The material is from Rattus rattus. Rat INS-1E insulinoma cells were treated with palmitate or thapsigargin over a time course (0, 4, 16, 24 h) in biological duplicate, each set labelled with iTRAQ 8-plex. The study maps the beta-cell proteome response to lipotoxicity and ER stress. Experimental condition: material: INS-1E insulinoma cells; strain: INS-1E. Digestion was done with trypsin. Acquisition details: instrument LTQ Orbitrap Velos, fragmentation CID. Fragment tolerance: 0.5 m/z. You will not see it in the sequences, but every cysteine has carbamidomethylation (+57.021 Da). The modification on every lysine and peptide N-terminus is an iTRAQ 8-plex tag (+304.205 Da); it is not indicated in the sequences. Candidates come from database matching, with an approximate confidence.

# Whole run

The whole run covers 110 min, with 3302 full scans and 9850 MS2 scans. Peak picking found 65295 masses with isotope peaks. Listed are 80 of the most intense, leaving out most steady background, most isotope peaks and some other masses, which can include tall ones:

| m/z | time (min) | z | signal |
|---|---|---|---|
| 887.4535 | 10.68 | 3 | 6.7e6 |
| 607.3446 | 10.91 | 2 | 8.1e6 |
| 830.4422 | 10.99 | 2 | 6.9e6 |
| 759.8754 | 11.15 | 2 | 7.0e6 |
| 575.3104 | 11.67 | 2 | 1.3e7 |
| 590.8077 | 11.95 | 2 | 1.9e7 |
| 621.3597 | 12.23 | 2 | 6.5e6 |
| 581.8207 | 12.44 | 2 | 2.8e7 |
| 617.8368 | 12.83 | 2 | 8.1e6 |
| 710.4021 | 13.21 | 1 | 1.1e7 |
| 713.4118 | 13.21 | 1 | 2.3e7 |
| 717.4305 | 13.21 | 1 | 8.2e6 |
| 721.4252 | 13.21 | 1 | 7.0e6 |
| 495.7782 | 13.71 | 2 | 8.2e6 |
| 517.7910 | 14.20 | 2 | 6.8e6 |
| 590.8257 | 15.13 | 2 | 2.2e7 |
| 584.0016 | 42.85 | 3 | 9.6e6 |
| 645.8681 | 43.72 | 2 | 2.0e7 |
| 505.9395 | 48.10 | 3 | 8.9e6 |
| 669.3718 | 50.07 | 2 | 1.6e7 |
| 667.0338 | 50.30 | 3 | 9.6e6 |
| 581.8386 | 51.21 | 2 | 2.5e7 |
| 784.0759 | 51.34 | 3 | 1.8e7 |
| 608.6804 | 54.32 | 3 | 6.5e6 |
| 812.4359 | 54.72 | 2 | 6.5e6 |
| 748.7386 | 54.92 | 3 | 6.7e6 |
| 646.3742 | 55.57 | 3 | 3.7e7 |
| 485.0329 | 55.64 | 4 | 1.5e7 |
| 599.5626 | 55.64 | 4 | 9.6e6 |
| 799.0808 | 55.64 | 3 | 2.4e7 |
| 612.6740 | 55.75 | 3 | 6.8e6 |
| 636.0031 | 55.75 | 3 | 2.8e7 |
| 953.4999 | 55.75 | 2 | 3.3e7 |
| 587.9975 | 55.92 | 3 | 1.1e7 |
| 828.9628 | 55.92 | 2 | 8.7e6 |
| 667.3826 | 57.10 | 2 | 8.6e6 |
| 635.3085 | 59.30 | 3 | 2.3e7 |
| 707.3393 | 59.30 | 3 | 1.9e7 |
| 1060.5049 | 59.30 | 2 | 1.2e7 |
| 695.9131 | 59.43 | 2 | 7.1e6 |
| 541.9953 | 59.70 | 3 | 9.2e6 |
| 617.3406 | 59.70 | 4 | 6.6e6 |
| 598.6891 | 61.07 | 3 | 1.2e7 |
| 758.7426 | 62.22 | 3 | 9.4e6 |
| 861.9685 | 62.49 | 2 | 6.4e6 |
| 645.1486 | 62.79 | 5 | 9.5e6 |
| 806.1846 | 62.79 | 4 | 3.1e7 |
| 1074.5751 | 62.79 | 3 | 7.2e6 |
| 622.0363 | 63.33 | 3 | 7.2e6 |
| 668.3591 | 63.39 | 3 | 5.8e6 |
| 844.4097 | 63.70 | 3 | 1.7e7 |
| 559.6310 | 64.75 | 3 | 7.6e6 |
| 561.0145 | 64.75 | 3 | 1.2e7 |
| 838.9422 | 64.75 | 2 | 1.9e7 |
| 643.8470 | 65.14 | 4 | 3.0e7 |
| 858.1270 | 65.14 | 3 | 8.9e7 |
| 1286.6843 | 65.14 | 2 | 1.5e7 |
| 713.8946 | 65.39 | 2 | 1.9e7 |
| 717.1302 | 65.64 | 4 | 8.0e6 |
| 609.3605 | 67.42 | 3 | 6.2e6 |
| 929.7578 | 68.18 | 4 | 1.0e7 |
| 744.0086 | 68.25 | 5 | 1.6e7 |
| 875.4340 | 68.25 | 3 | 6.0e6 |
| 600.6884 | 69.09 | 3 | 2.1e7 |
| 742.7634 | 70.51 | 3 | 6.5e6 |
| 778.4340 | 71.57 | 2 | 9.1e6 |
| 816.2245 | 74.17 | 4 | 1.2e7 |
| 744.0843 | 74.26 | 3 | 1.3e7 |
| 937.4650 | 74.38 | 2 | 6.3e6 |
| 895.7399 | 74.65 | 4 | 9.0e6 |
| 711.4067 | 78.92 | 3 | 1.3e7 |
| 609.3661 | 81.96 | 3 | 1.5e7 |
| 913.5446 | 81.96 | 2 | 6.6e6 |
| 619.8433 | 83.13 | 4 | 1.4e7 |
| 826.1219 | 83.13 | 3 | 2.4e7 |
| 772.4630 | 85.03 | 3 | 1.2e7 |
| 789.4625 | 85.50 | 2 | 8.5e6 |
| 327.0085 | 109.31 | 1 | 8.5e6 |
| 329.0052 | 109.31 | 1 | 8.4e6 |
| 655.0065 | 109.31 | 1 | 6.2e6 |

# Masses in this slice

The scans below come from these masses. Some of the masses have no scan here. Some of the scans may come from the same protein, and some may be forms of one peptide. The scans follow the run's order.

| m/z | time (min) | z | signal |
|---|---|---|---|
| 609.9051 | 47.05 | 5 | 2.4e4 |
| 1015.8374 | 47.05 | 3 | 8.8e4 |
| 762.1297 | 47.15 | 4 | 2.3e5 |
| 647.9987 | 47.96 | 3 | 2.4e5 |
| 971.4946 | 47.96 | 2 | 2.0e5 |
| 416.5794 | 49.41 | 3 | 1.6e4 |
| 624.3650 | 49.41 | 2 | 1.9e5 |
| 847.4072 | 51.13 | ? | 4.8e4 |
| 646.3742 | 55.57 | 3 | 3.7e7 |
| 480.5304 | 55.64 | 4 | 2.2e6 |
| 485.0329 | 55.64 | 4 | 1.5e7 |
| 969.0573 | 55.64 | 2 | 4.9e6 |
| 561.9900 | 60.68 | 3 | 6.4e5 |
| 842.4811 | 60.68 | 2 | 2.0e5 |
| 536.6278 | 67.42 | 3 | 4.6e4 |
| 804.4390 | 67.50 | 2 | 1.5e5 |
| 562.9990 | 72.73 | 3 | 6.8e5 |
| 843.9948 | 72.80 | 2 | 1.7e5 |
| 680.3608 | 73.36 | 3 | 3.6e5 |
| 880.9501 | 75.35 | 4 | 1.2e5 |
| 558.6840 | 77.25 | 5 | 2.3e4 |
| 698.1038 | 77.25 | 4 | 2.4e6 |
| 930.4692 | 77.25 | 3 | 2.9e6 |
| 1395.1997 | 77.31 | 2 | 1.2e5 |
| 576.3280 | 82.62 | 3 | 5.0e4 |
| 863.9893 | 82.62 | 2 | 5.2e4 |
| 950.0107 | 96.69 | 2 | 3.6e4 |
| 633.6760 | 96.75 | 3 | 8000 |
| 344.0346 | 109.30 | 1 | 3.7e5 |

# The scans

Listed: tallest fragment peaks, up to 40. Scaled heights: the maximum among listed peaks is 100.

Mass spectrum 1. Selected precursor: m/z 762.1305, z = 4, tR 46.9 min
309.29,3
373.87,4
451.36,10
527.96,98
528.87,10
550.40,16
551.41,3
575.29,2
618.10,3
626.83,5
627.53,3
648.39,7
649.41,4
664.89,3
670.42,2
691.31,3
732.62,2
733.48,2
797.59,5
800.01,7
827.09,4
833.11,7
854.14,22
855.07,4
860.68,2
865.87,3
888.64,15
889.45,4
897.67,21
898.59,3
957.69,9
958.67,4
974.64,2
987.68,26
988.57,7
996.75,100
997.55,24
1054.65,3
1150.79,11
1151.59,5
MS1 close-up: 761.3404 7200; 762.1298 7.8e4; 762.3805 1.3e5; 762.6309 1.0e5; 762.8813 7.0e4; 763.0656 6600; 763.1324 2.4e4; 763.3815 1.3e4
Interpreted peaks: 451.36 y1 +K, 550.40 y2 +V, 373.87 y4 2+ +PV, 860.68 y5 +N, 957.69 y6 +P, 1054.65 y7 +P, 527.96 y7 2+, 670.42 y10 2+ +SPT, 797.59 b11 2+, 854.14 b12 2+ +I, 897.67 b13 2+ +S, 996.75 b15 2+ +PT, 1150.79 b18 2+ +PPN, 575.29 b3-H2O, 888.64 b13-H2O 2+, 987.68 b15-H2O 2+, 551.41 y2 iso1, 958.67 y6 iso1
Call: SNSQCDSHDEEISPTPPNPVVK
Conf.: 99%

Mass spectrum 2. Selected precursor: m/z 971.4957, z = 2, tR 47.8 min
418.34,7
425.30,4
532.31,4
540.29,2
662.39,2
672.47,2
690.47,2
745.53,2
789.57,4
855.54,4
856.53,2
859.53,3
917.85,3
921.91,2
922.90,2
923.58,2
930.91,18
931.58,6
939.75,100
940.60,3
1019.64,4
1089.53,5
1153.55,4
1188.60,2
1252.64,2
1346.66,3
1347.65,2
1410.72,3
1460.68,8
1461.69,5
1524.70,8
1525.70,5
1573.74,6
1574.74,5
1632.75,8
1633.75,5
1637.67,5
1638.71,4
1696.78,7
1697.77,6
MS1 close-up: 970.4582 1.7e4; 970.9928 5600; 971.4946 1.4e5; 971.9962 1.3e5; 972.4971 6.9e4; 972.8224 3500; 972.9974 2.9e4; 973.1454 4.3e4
Interpreted peaks: 662.39 y6, 923.58 y8 +NM[Oxidation], 1153.55 y10 +TE, 1410.72 y13 +GTV, 1524.70 y14 +N, 418.34 b1 +I, 532.31 b2 +N, 690.47 b4 +GT, 789.57 b5 +V, 1019.64 b7 +TE, 1696.78 b13, 672.47 b4-H2O, 1525.70 y14 iso1, 1697.77 b13 iso1
Call: INGTVTENM[Oxidation]SLTDAR
Conf.: 90%

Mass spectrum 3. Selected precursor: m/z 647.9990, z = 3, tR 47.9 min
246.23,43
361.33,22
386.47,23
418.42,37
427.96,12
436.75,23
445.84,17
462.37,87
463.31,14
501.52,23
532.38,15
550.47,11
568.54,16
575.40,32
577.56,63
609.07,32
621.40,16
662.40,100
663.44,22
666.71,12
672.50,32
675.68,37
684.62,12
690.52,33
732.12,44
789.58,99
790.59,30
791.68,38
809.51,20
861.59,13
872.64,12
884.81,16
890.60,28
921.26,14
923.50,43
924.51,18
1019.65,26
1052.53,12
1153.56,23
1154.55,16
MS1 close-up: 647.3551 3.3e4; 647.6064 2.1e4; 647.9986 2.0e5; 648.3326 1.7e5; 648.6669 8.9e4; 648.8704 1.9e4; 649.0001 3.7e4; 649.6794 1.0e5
Same neutral mass as scan 2, in a different charge state and at about the same time. Shared peaks include that scan's b1, b2, b4, b5, b7, y6, y8 and y10.
Interpreted peaks: 246.23 y2 +AR, 361.33 y3 +D, 575.40 y5 +LT, 662.40 y6 +S, 809.51 y7 +M[Oxidation], 923.50 y8 +N, 1052.53 y9 +E, 1153.56 y10 +T, 577.56 y10 2+, 418.42 b1 +I, 532.38 b2 +N, 690.52 b4 +GT, 789.58 b5 +V, 890.60 b6 +T, 445.84 b6 2+, 1019.65 b7 +E, 684.62 b10 2+ +NM[Oxidation]S, 791.68 b12 2+ +LT, 884.81 b14 2+ +DA, 568.54 y10-H2O 2+, 672.50 b4-H2O, 872.64 b6-H2O, 501.52 b7-H2O 2+, 675.68 b10-H2O 2+, 732.12 b11-H2O 2+, 462.37 y4 or y8 2+, 663.44 y6 iso1, 790.59 b5 iso1, 924.51 y8 iso1, 1154.55 y10 iso1
Call: INGTVTENM[Oxidation]SLTDAR
Conf.: 99%

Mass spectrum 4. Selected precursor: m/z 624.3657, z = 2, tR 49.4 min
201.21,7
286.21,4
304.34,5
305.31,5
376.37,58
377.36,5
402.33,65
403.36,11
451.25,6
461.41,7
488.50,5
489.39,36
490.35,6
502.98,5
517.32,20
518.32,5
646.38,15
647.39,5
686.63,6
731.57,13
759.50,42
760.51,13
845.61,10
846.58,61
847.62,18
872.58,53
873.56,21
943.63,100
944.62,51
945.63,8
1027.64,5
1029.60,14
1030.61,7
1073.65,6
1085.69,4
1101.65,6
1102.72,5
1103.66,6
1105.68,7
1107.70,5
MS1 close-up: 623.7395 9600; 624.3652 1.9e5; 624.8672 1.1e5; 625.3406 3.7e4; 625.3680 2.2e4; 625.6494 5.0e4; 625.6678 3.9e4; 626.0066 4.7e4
Interpreted peaks: 402.33 y3 +VQR, 517.32 y4 +D, 646.38 y5 +E, 759.50 y6 +I, 872.58 y7 +I, 376.37 b1 +A, 489.39 b2 +I, 731.57 b4 +IE, 846.58 b5 +D, 1073.65 b7 +VQ, 286.21 y2-NH3, 461.41 a2, 377.36 b1 iso1, 403.36 y3 iso1, 490.35 b2 iso1, 518.32 y4 iso1, 647.39 y5 iso1, 760.51 y6 iso1, 847.62 b5 iso1, 873.56 y7 iso1
Call: AIIEDVQR
Conf.: 98%

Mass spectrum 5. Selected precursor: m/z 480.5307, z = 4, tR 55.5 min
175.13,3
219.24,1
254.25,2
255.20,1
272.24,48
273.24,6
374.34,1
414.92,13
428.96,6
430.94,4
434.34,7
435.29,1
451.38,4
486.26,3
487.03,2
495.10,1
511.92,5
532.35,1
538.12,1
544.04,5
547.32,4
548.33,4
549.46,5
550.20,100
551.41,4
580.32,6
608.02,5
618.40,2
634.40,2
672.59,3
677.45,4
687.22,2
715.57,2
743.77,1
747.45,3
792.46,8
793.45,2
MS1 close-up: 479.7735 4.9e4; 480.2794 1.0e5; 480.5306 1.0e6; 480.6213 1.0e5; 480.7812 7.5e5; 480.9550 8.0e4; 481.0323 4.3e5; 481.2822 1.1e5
Interpreted peaks: 175.13 y1 +R, 272.24 y2 +P, 434.34 b1 +E, 547.32 b2 +L, 428.96 b5 2+ +LT[Dehydrated]L, 486.26 b6 2+ +D, 414.92 y8-H2O 3+ or y8-NH3 3+, 435.29 b1 iso1
Call: ELLT[Dehydrated]LDEKDPR
Conf.: 80%

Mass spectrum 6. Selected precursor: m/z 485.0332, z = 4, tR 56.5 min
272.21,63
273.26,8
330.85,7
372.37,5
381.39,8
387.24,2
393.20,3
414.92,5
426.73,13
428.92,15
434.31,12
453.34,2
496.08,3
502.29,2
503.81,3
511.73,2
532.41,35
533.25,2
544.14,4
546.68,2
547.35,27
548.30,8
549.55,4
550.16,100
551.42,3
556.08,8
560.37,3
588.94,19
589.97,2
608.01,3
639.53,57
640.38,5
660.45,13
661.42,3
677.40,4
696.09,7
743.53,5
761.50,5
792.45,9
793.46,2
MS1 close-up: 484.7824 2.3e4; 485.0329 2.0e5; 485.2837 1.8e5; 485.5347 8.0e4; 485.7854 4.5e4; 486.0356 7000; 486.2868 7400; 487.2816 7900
Interpreted peaks: 272.21 y2 +PR, 387.24 y3 +D, 532.41 y6 2+ +DEK, 588.94 y7 2+ +L, 639.53 y8 2+ +T, 426.73 y8 3+, 696.09 y9 2+ +L, 434.31 b1 +E, 547.35 b2 +L, 660.45 b3 +L, 761.50 b4 +T, 381.39 b4 2+, 428.92 b5-H2O 2+, 548.30 b2 iso1, 661.42 b3 iso1
Call: ELLTLDEKDPR
Conf.: 99%

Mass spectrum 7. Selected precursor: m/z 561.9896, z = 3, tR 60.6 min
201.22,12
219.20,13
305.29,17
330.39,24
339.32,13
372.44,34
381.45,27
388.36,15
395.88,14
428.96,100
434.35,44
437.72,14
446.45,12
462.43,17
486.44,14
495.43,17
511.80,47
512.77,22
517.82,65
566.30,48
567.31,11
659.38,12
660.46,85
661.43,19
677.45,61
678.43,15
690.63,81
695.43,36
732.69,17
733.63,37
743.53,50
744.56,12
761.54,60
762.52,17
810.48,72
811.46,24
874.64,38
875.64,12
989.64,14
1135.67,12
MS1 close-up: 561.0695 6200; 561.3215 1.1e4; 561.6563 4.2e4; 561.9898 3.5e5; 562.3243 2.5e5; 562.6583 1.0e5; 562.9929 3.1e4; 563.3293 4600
Against scan 6, this peptide measures about 253.16 Da lighter. Shared peaks include scan 6's b1, b3, b4 and b4 2+. Shifted by that mass, divided by the ion's charge: scan 6's y7 2+ to 462.43 (y5 2+ here).
Interpreted peaks: 566.30 y2 +KD, 695.43 y3 +E, 810.48 y4 +D, 462.43 y5 2+ +L, 434.35 b1 +E, 660.46 b3 +LL, 761.54 b4 +T, 381.45 b4 2+, 874.64 b5 +L, 437.72 b5 2+, 989.64 b6 +D, 495.43 b6 2+, 677.45 y3-H2O, 743.53 b4-H2O, 372.44 b4-H2O 2+, 428.96 b5-H2O 2+, 486.44 b6-H2O 2+, 567.31 y2 iso1, 661.43 b3 iso1, 744.56 b4-H2O iso1, 762.52 b4 iso1, 811.46 y4 iso1, 875.64 b5 iso1
Call: ELLTLDEKD
Conf.: 99%

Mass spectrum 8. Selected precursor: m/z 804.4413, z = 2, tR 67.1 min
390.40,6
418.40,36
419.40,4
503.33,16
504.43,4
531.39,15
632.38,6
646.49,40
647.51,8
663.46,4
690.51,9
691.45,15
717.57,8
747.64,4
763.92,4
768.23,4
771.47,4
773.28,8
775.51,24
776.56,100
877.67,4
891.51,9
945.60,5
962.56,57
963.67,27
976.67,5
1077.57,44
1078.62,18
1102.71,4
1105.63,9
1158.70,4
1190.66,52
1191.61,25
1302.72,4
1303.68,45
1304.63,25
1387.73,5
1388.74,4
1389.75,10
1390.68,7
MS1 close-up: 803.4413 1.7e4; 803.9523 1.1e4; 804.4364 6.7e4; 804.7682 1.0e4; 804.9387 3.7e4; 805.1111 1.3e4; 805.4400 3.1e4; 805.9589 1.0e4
Interpreted peaks: 503.33 y4, 632.38 y5 +E, 891.51 y7 +CV, 962.56 y8 +A, 1077.57 y9 +D, 1190.66 y10 +I, 418.40 b1 +L, 531.39 b2 +I, 646.49 b3 +D, 717.57 b4 +A, 877.67 b5 +C, 976.67 b6 +V, 1105.63 b7 +E, 945.60 y8-NH3, 1302.72 b9-H2O, 1303.68 b9-NH3, 390.40 a1, 419.40 b1 iso1, 504.43 y4 iso1, 647.51 b3 iso1, 963.67 y8 iso1, 1078.62 y9 iso1, 1191.61 y10 iso1, 1304.63 b9-NH3 iso1
Call: LIDACVENTLR
Conf.: 99%

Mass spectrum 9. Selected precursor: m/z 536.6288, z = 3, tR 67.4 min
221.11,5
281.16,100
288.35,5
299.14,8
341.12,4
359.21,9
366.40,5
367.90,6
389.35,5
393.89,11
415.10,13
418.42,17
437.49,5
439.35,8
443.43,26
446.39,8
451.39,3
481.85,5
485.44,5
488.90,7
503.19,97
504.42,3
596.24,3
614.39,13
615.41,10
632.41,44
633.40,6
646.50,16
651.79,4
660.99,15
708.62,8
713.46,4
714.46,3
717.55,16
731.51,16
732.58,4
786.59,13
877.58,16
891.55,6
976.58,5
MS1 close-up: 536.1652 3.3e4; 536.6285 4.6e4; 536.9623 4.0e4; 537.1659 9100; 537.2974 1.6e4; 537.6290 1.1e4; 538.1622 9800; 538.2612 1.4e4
The same neutral mass as scan 8, at another charge and at about the same time. Recurring here: that scan's b1, b3, b4, b5, b6, y4, y5 and y7.
Interpreted peaks: 288.35 y2 +LR, 389.35 y3 +T, 503.19 y4 +N, 632.41 y5 +E, 731.51 y6 +V, 366.40 y6 2+, 891.55 y7 +C, 446.39 y7 2+, 481.85 y8 2+ +A, 418.42 b1 +L, 646.50 b3 +ID, 717.55 b4 +A, 877.58 b5 +C, 439.35 b5 2+, 976.58 b6 +V, 488.90 b6 2+, 660.99 b9 2+ +ENT, 485.44 y4-H2O, 614.39 y5-H2O, 713.46 y6-H2O, 437.49 y7-H2O 2+, 708.62 b10-H2O 2+, 633.40 y5 iso1, 732.58 y6 iso1
Call: LIDACVENTLR
Conf.: 99%

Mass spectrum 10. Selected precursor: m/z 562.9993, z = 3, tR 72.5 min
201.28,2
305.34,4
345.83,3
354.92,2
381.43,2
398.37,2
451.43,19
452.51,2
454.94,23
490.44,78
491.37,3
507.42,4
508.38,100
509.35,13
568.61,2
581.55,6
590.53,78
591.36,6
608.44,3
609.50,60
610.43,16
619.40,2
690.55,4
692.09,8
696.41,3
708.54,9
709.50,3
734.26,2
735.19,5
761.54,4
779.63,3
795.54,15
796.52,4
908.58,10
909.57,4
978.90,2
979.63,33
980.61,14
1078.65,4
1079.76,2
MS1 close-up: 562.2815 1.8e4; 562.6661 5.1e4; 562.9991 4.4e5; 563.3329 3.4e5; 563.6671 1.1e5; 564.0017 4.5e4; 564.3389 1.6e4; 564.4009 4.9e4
Interpreted peaks: 451.43 y1 +K, 508.38 y2 +G, 609.50 y3 +T, 305.34 y3 2+, 708.54 y4 +V, 354.92 y4 2+, 779.63 y5 +A, 696.41 b3 +EDF, 795.54 b4 +V, 908.58 b5 +L, 454.94 b5 2+, 979.63 b6 +A, 1078.65 b7 +V, 590.53 b8 2+ +T, 690.55 y4-H2O, 761.54 y5-H2O, 381.43 y5-H2O 2+, 581.55 b8-H2O 2+, 490.44 b6 2+ or y2-H2O, 452.51 y1 iso1, 509.35 y2 iso1, 610.43 y3 iso1, 709.50 y4 iso1, 796.52 b4 iso1, 909.57 b5 iso1, 980.61 b6 iso1, 1079.76 b7 iso1
Call: EDFVLAVTGK
Conf.: 99%

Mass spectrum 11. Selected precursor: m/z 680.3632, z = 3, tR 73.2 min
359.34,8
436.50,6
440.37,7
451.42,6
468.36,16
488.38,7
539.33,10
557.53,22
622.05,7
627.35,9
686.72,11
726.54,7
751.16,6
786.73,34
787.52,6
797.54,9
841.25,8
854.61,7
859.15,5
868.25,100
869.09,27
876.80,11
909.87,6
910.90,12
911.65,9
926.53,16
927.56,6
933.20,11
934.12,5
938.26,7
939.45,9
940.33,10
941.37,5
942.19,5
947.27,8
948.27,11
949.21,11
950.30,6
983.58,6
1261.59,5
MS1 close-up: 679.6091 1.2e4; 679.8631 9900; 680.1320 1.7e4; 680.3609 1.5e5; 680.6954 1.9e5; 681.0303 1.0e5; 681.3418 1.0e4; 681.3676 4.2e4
Interpreted peaks: 359.34 y3 +ALR, 488.38 y4 +E, 436.50 y7 2+ +QVR, 557.53 y9 2+ +LE, 622.05 y10 2+ +E, 686.72 y11 2+ +E, 751.16 y12 2+ +E, 786.73 y13 2+ +A, 468.36 b1 +Y, 539.33 b2 +A, 797.54 b4 +EE, 926.53 b5 +E, 841.25 b11 2+, 876.80 b12 2+ +A, 933.20 b13 2+ +L, 627.35 y5-NH3, 726.54 y6-NH3, 854.61 y7-NH3, 983.58 y8-NH3, 440.37 a1, 927.56 b5 iso1
Call: YAEEELEQVREALR
Conf.: 99%

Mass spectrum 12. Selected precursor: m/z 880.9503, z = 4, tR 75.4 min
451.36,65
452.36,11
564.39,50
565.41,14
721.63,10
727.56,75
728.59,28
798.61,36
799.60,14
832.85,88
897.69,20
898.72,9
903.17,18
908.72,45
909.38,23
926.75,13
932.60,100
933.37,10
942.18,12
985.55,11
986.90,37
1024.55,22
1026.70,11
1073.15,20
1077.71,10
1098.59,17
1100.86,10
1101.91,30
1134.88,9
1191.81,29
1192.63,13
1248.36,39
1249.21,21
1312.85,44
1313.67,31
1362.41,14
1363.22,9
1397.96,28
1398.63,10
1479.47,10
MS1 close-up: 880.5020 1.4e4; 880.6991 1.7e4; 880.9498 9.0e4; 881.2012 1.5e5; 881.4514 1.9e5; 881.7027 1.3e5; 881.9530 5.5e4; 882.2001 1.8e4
Interpreted peaks: 451.36 y1 +K, 564.39 y2 +L, 727.56 y3 +Y, 798.61 y4 +A, 897.69 y5 +V, 1026.70 y6 +E, 985.55 b5, 1098.59 b6 +I, 721.63 b9 2+ +SQQ, 1134.88 b15 2+, 1191.81 b16 2+ +N, 1248.36 b17 2+ +I, 1312.85 b18 2+ +E, 1362.41 b19 2+ +V, 1397.96 b20 2+ +A, 1479.47 b21 2+ +Y, 932.60 b12-H2O 2+, 452.36 y1 iso1, 565.41 y2 iso1, 728.59 y3 iso1, 799.60 y4 iso1, 898.72 y5 iso1
Call: YW[Dioxidation]GEIISQQYNYDRDNIEVAYLK
Conf.: 80%

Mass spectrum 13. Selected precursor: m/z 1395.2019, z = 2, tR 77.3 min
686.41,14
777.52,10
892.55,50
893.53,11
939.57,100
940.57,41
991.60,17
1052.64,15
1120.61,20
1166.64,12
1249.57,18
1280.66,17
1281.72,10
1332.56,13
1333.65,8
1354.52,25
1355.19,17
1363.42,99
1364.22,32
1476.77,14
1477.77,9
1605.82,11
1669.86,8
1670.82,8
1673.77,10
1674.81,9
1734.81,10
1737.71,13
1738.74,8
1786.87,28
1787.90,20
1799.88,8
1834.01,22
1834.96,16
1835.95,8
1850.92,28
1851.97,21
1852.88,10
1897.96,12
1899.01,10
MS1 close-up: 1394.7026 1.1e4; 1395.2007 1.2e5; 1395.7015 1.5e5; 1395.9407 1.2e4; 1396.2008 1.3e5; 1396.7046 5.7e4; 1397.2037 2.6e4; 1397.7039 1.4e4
Interpreted peaks: 686.41 y6, 939.57 y9 +PGV, 1052.64 y10 +L, 1166.64 y11 +N, 1280.66 y12 +N, 1669.86 y15 +EM[Oxidation]L, 1897.96 y17 +VE, 777.52 b4, 892.55 b5 +D, 991.60 b6 +V, 1120.61 b7 +E, 1249.57 b8 +E, 1737.71 b12, 1850.92 b13 +L, 1605.82 b11-H2O, 893.53 b5 iso1, 940.57 y9 iso1, 1281.72 y12 iso1, 1670.82 y15 iso1, 1738.74 b12 iso1, 1851.97 b13 iso1, 1899.01 y17 iso1
Call: ETIEDVEEM[Oxidation]LNNLPGVTSVHSR
Conf.: 90%

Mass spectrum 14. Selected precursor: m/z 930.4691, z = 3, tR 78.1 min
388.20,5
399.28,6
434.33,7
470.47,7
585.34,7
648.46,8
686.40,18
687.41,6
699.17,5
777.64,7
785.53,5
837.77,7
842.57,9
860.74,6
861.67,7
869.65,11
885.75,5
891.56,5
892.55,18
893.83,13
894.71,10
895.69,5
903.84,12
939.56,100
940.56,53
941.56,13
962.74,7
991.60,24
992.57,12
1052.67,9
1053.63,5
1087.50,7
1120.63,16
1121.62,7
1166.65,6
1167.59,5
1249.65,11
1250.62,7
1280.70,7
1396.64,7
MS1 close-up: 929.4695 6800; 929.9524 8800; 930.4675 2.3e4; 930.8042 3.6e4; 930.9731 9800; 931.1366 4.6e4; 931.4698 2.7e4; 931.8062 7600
The same neutral mass as scan 13, in a different charge state. Shared peaks include that scan's b6, b7, b8, y6, y9, y10, y11 and y12.
Interpreted peaks: 399.28 y3 +HSR, 585.34 y5 +SV, 686.40 y6 +T, 785.53 y7 +V, 842.57 y8 +G, 939.56 y9 +P, 470.47 y9 2+, 1052.67 y10 +L, 1166.65 y11 +N, 1280.70 y12 +N, 434.33 b1 +E, 648.46 b3 +TI, 892.55 b5 +ED, 991.60 b6 +V, 1120.63 b7 +E, 1249.65 b8 +E, 1396.64 b9 +M[Oxidation], 869.65 b12 2+ +LNN, 687.41 y6 iso1, 940.56 y9 iso1, 992.57 b6 iso1, 1053.63 y10 iso1, 1121.62 b7 iso1, 1167.59 y11 iso1, 1250.62 b8 iso1
Call: ETIEDVEEM[Oxidation]LNNLPGVTSVHSR
Conf.: 99%

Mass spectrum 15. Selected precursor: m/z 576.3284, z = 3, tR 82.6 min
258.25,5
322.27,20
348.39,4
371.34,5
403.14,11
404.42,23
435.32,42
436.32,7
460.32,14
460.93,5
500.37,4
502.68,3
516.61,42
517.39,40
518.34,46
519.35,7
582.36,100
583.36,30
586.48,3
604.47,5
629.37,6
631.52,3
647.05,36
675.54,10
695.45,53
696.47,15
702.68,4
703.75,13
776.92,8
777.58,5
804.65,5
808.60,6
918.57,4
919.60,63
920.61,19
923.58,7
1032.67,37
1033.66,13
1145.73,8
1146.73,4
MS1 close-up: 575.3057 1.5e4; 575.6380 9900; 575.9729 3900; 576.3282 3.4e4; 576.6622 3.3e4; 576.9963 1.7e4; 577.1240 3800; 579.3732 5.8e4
Interpreted peaks: 322.27 y2 +M[Oxidation]R, 435.32 y3 +L, 582.36 y4 +F, 695.45 y5 +L, 348.39 y5 2+, 808.60 y6 +L, 923.58 y7 +D, 404.42 b1 +V, 604.47 b3 +IS, 675.54 b4 +A, 804.65 b5 +E, 403.14 b5 2+, 919.60 b6 +D, 460.32 b6 2+, 1032.67 b7 +L, 516.61 b7 2+, 1145.73 b8 +L, 647.05 b9 2+ +F, 703.75 b10 2+ +L, 776.92 b11 2+ +M[Oxidation], 586.48 b3-H2O, 436.32 y3 iso1, 583.36 y4 iso1, 696.47 y5 iso1, 920.61 b6 iso1, 1033.66 b7 iso1, 1146.73 b8 iso1
Call: VISAEDLLFLM[Oxidation]R
Conf.: 99%

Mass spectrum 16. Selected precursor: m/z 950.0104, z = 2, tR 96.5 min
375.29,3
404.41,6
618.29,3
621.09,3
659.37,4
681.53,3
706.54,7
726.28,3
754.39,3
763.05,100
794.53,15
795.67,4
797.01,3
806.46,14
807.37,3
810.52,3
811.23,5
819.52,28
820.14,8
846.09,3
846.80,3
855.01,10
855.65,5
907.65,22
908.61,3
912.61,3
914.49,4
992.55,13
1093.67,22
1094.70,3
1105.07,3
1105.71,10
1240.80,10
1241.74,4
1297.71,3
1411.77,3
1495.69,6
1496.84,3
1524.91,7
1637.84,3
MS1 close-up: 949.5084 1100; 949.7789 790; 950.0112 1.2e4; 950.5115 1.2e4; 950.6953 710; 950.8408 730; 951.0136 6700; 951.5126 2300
Interpreted peaks: 375.29 y4, 659.37 y7 +GNL, 806.46 y8 +F, 992.55 y10 +GE, 1105.71 y11 +L, 1495.69 y15, 404.41 b1 +V, 681.53 b4 +GGY, 794.53 b5 +I, 907.65 b6 +L, 1093.67 b8 +GE, 1240.80 b9 +F, 1297.71 b10 +G, 1411.77 b11 +N, 1524.91 b12 +L, 1637.84 b13 +I, 795.67 b5 iso1, 807.37 y8 iso1, 908.61 b6 iso1, 1094.70 b8 iso1, 1241.74 b9 iso1, 1496.84 y15 iso1
Call: VGGYILGEFGNLIAGD
Conf.: 99%

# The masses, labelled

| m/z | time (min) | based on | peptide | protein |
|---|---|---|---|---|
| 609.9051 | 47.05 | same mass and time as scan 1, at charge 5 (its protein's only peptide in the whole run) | SNSQCDSHDEEISPTPPNPVVK | Prkar1b (rests on one peptide) |
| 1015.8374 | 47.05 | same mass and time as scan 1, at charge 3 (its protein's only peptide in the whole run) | SNSQCDSHDEEISPTPPNPVVK | Prkar1b (rests on one peptide) |
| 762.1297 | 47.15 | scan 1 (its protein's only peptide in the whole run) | SNSQCDSHDEEISPTPPNPVVK | Prkar1b (rests on one peptide) |
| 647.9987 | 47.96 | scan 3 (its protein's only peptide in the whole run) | INGTVTENM[Oxidation]SLTDAR | Tjp2 (rests on one peptide) |
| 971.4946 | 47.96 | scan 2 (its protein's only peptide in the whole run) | INGTVTENM[Oxidation]SLTDAR | Tjp2 (rests on one peptide) |
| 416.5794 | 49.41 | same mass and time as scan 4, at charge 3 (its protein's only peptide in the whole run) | AIIEDVQR | Asap1 (rests on one peptide) |
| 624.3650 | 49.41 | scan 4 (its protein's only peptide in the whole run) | AIIEDVQR | Asap1 (rests on one peptide) |
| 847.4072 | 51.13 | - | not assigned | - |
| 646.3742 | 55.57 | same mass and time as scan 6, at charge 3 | ELLTLDEKDPR | Rps9 |
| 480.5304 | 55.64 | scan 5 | ELLT[Dehydrated]LDEKDPR (uncertain) | Rps9, if the peptide is right |
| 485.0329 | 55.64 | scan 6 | ELLTLDEKDPR | Rps9 |
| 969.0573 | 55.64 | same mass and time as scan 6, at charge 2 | ELLTLDEKDPR | Rps9 |
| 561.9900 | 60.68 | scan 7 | ELLTLDEKD | Rps9 |
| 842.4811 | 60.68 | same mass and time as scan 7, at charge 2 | ELLTLDEKD | Rps9 |
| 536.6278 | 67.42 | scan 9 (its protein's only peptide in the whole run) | LIDACVENTLR | Abca3 (rests on one peptide) |
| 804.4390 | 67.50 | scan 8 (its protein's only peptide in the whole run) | LIDACVENTLR | Abca3 (rests on one peptide) |
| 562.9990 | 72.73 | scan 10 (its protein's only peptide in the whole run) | EDFVLAVTGK | Nfic (rests on one peptide) |
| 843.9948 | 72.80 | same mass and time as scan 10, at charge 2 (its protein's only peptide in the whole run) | EDFVLAVTGK | Nfic (rests on one peptide) |
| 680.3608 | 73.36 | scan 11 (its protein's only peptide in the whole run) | YAEEELEQVREALR | Stim1 (rests on one peptide) |
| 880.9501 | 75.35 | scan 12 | YW[Dioxidation]GEIISQQYNYDRDNIEVAYLK (uncertain) | Ide, if the peptide is right |
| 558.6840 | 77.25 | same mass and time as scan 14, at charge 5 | ETIEDVEEM[Oxidation]LNNLPGVTSVHSR | Psmd13 |
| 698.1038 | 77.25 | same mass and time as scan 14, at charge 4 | ETIEDVEEM[Oxidation]LNNLPGVTSVHSR | Psmd13 |
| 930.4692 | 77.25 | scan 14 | ETIEDVEEM[Oxidation]LNNLPGVTSVHSR | Psmd13 |
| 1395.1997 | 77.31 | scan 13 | ETIEDVEEM[Oxidation]LNNLPGVTSVHSR | Psmd13 |
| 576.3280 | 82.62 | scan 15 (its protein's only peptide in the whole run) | VISAEDLLFLM[Oxidation]R | Supt3h (rests on one peptide) |
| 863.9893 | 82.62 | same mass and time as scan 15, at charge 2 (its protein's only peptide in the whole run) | VISAEDLLFLM[Oxidation]R | Supt3h (rests on one peptide) |
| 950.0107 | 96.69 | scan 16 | VGGYILGEFGNLIAGD | Ap2a2 |
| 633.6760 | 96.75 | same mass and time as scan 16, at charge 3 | VGGYILGEFGNLIAGD | Ap2a2 |
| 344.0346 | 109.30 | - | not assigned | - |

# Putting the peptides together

- Scans 6 and 7: 2 peptides of Small ribosomal subunit protein uS4 (Rps9, P29314, Rattus norvegicus). These scans cover residues 59-69 of its 194 residues. Scan 5 may belong here too.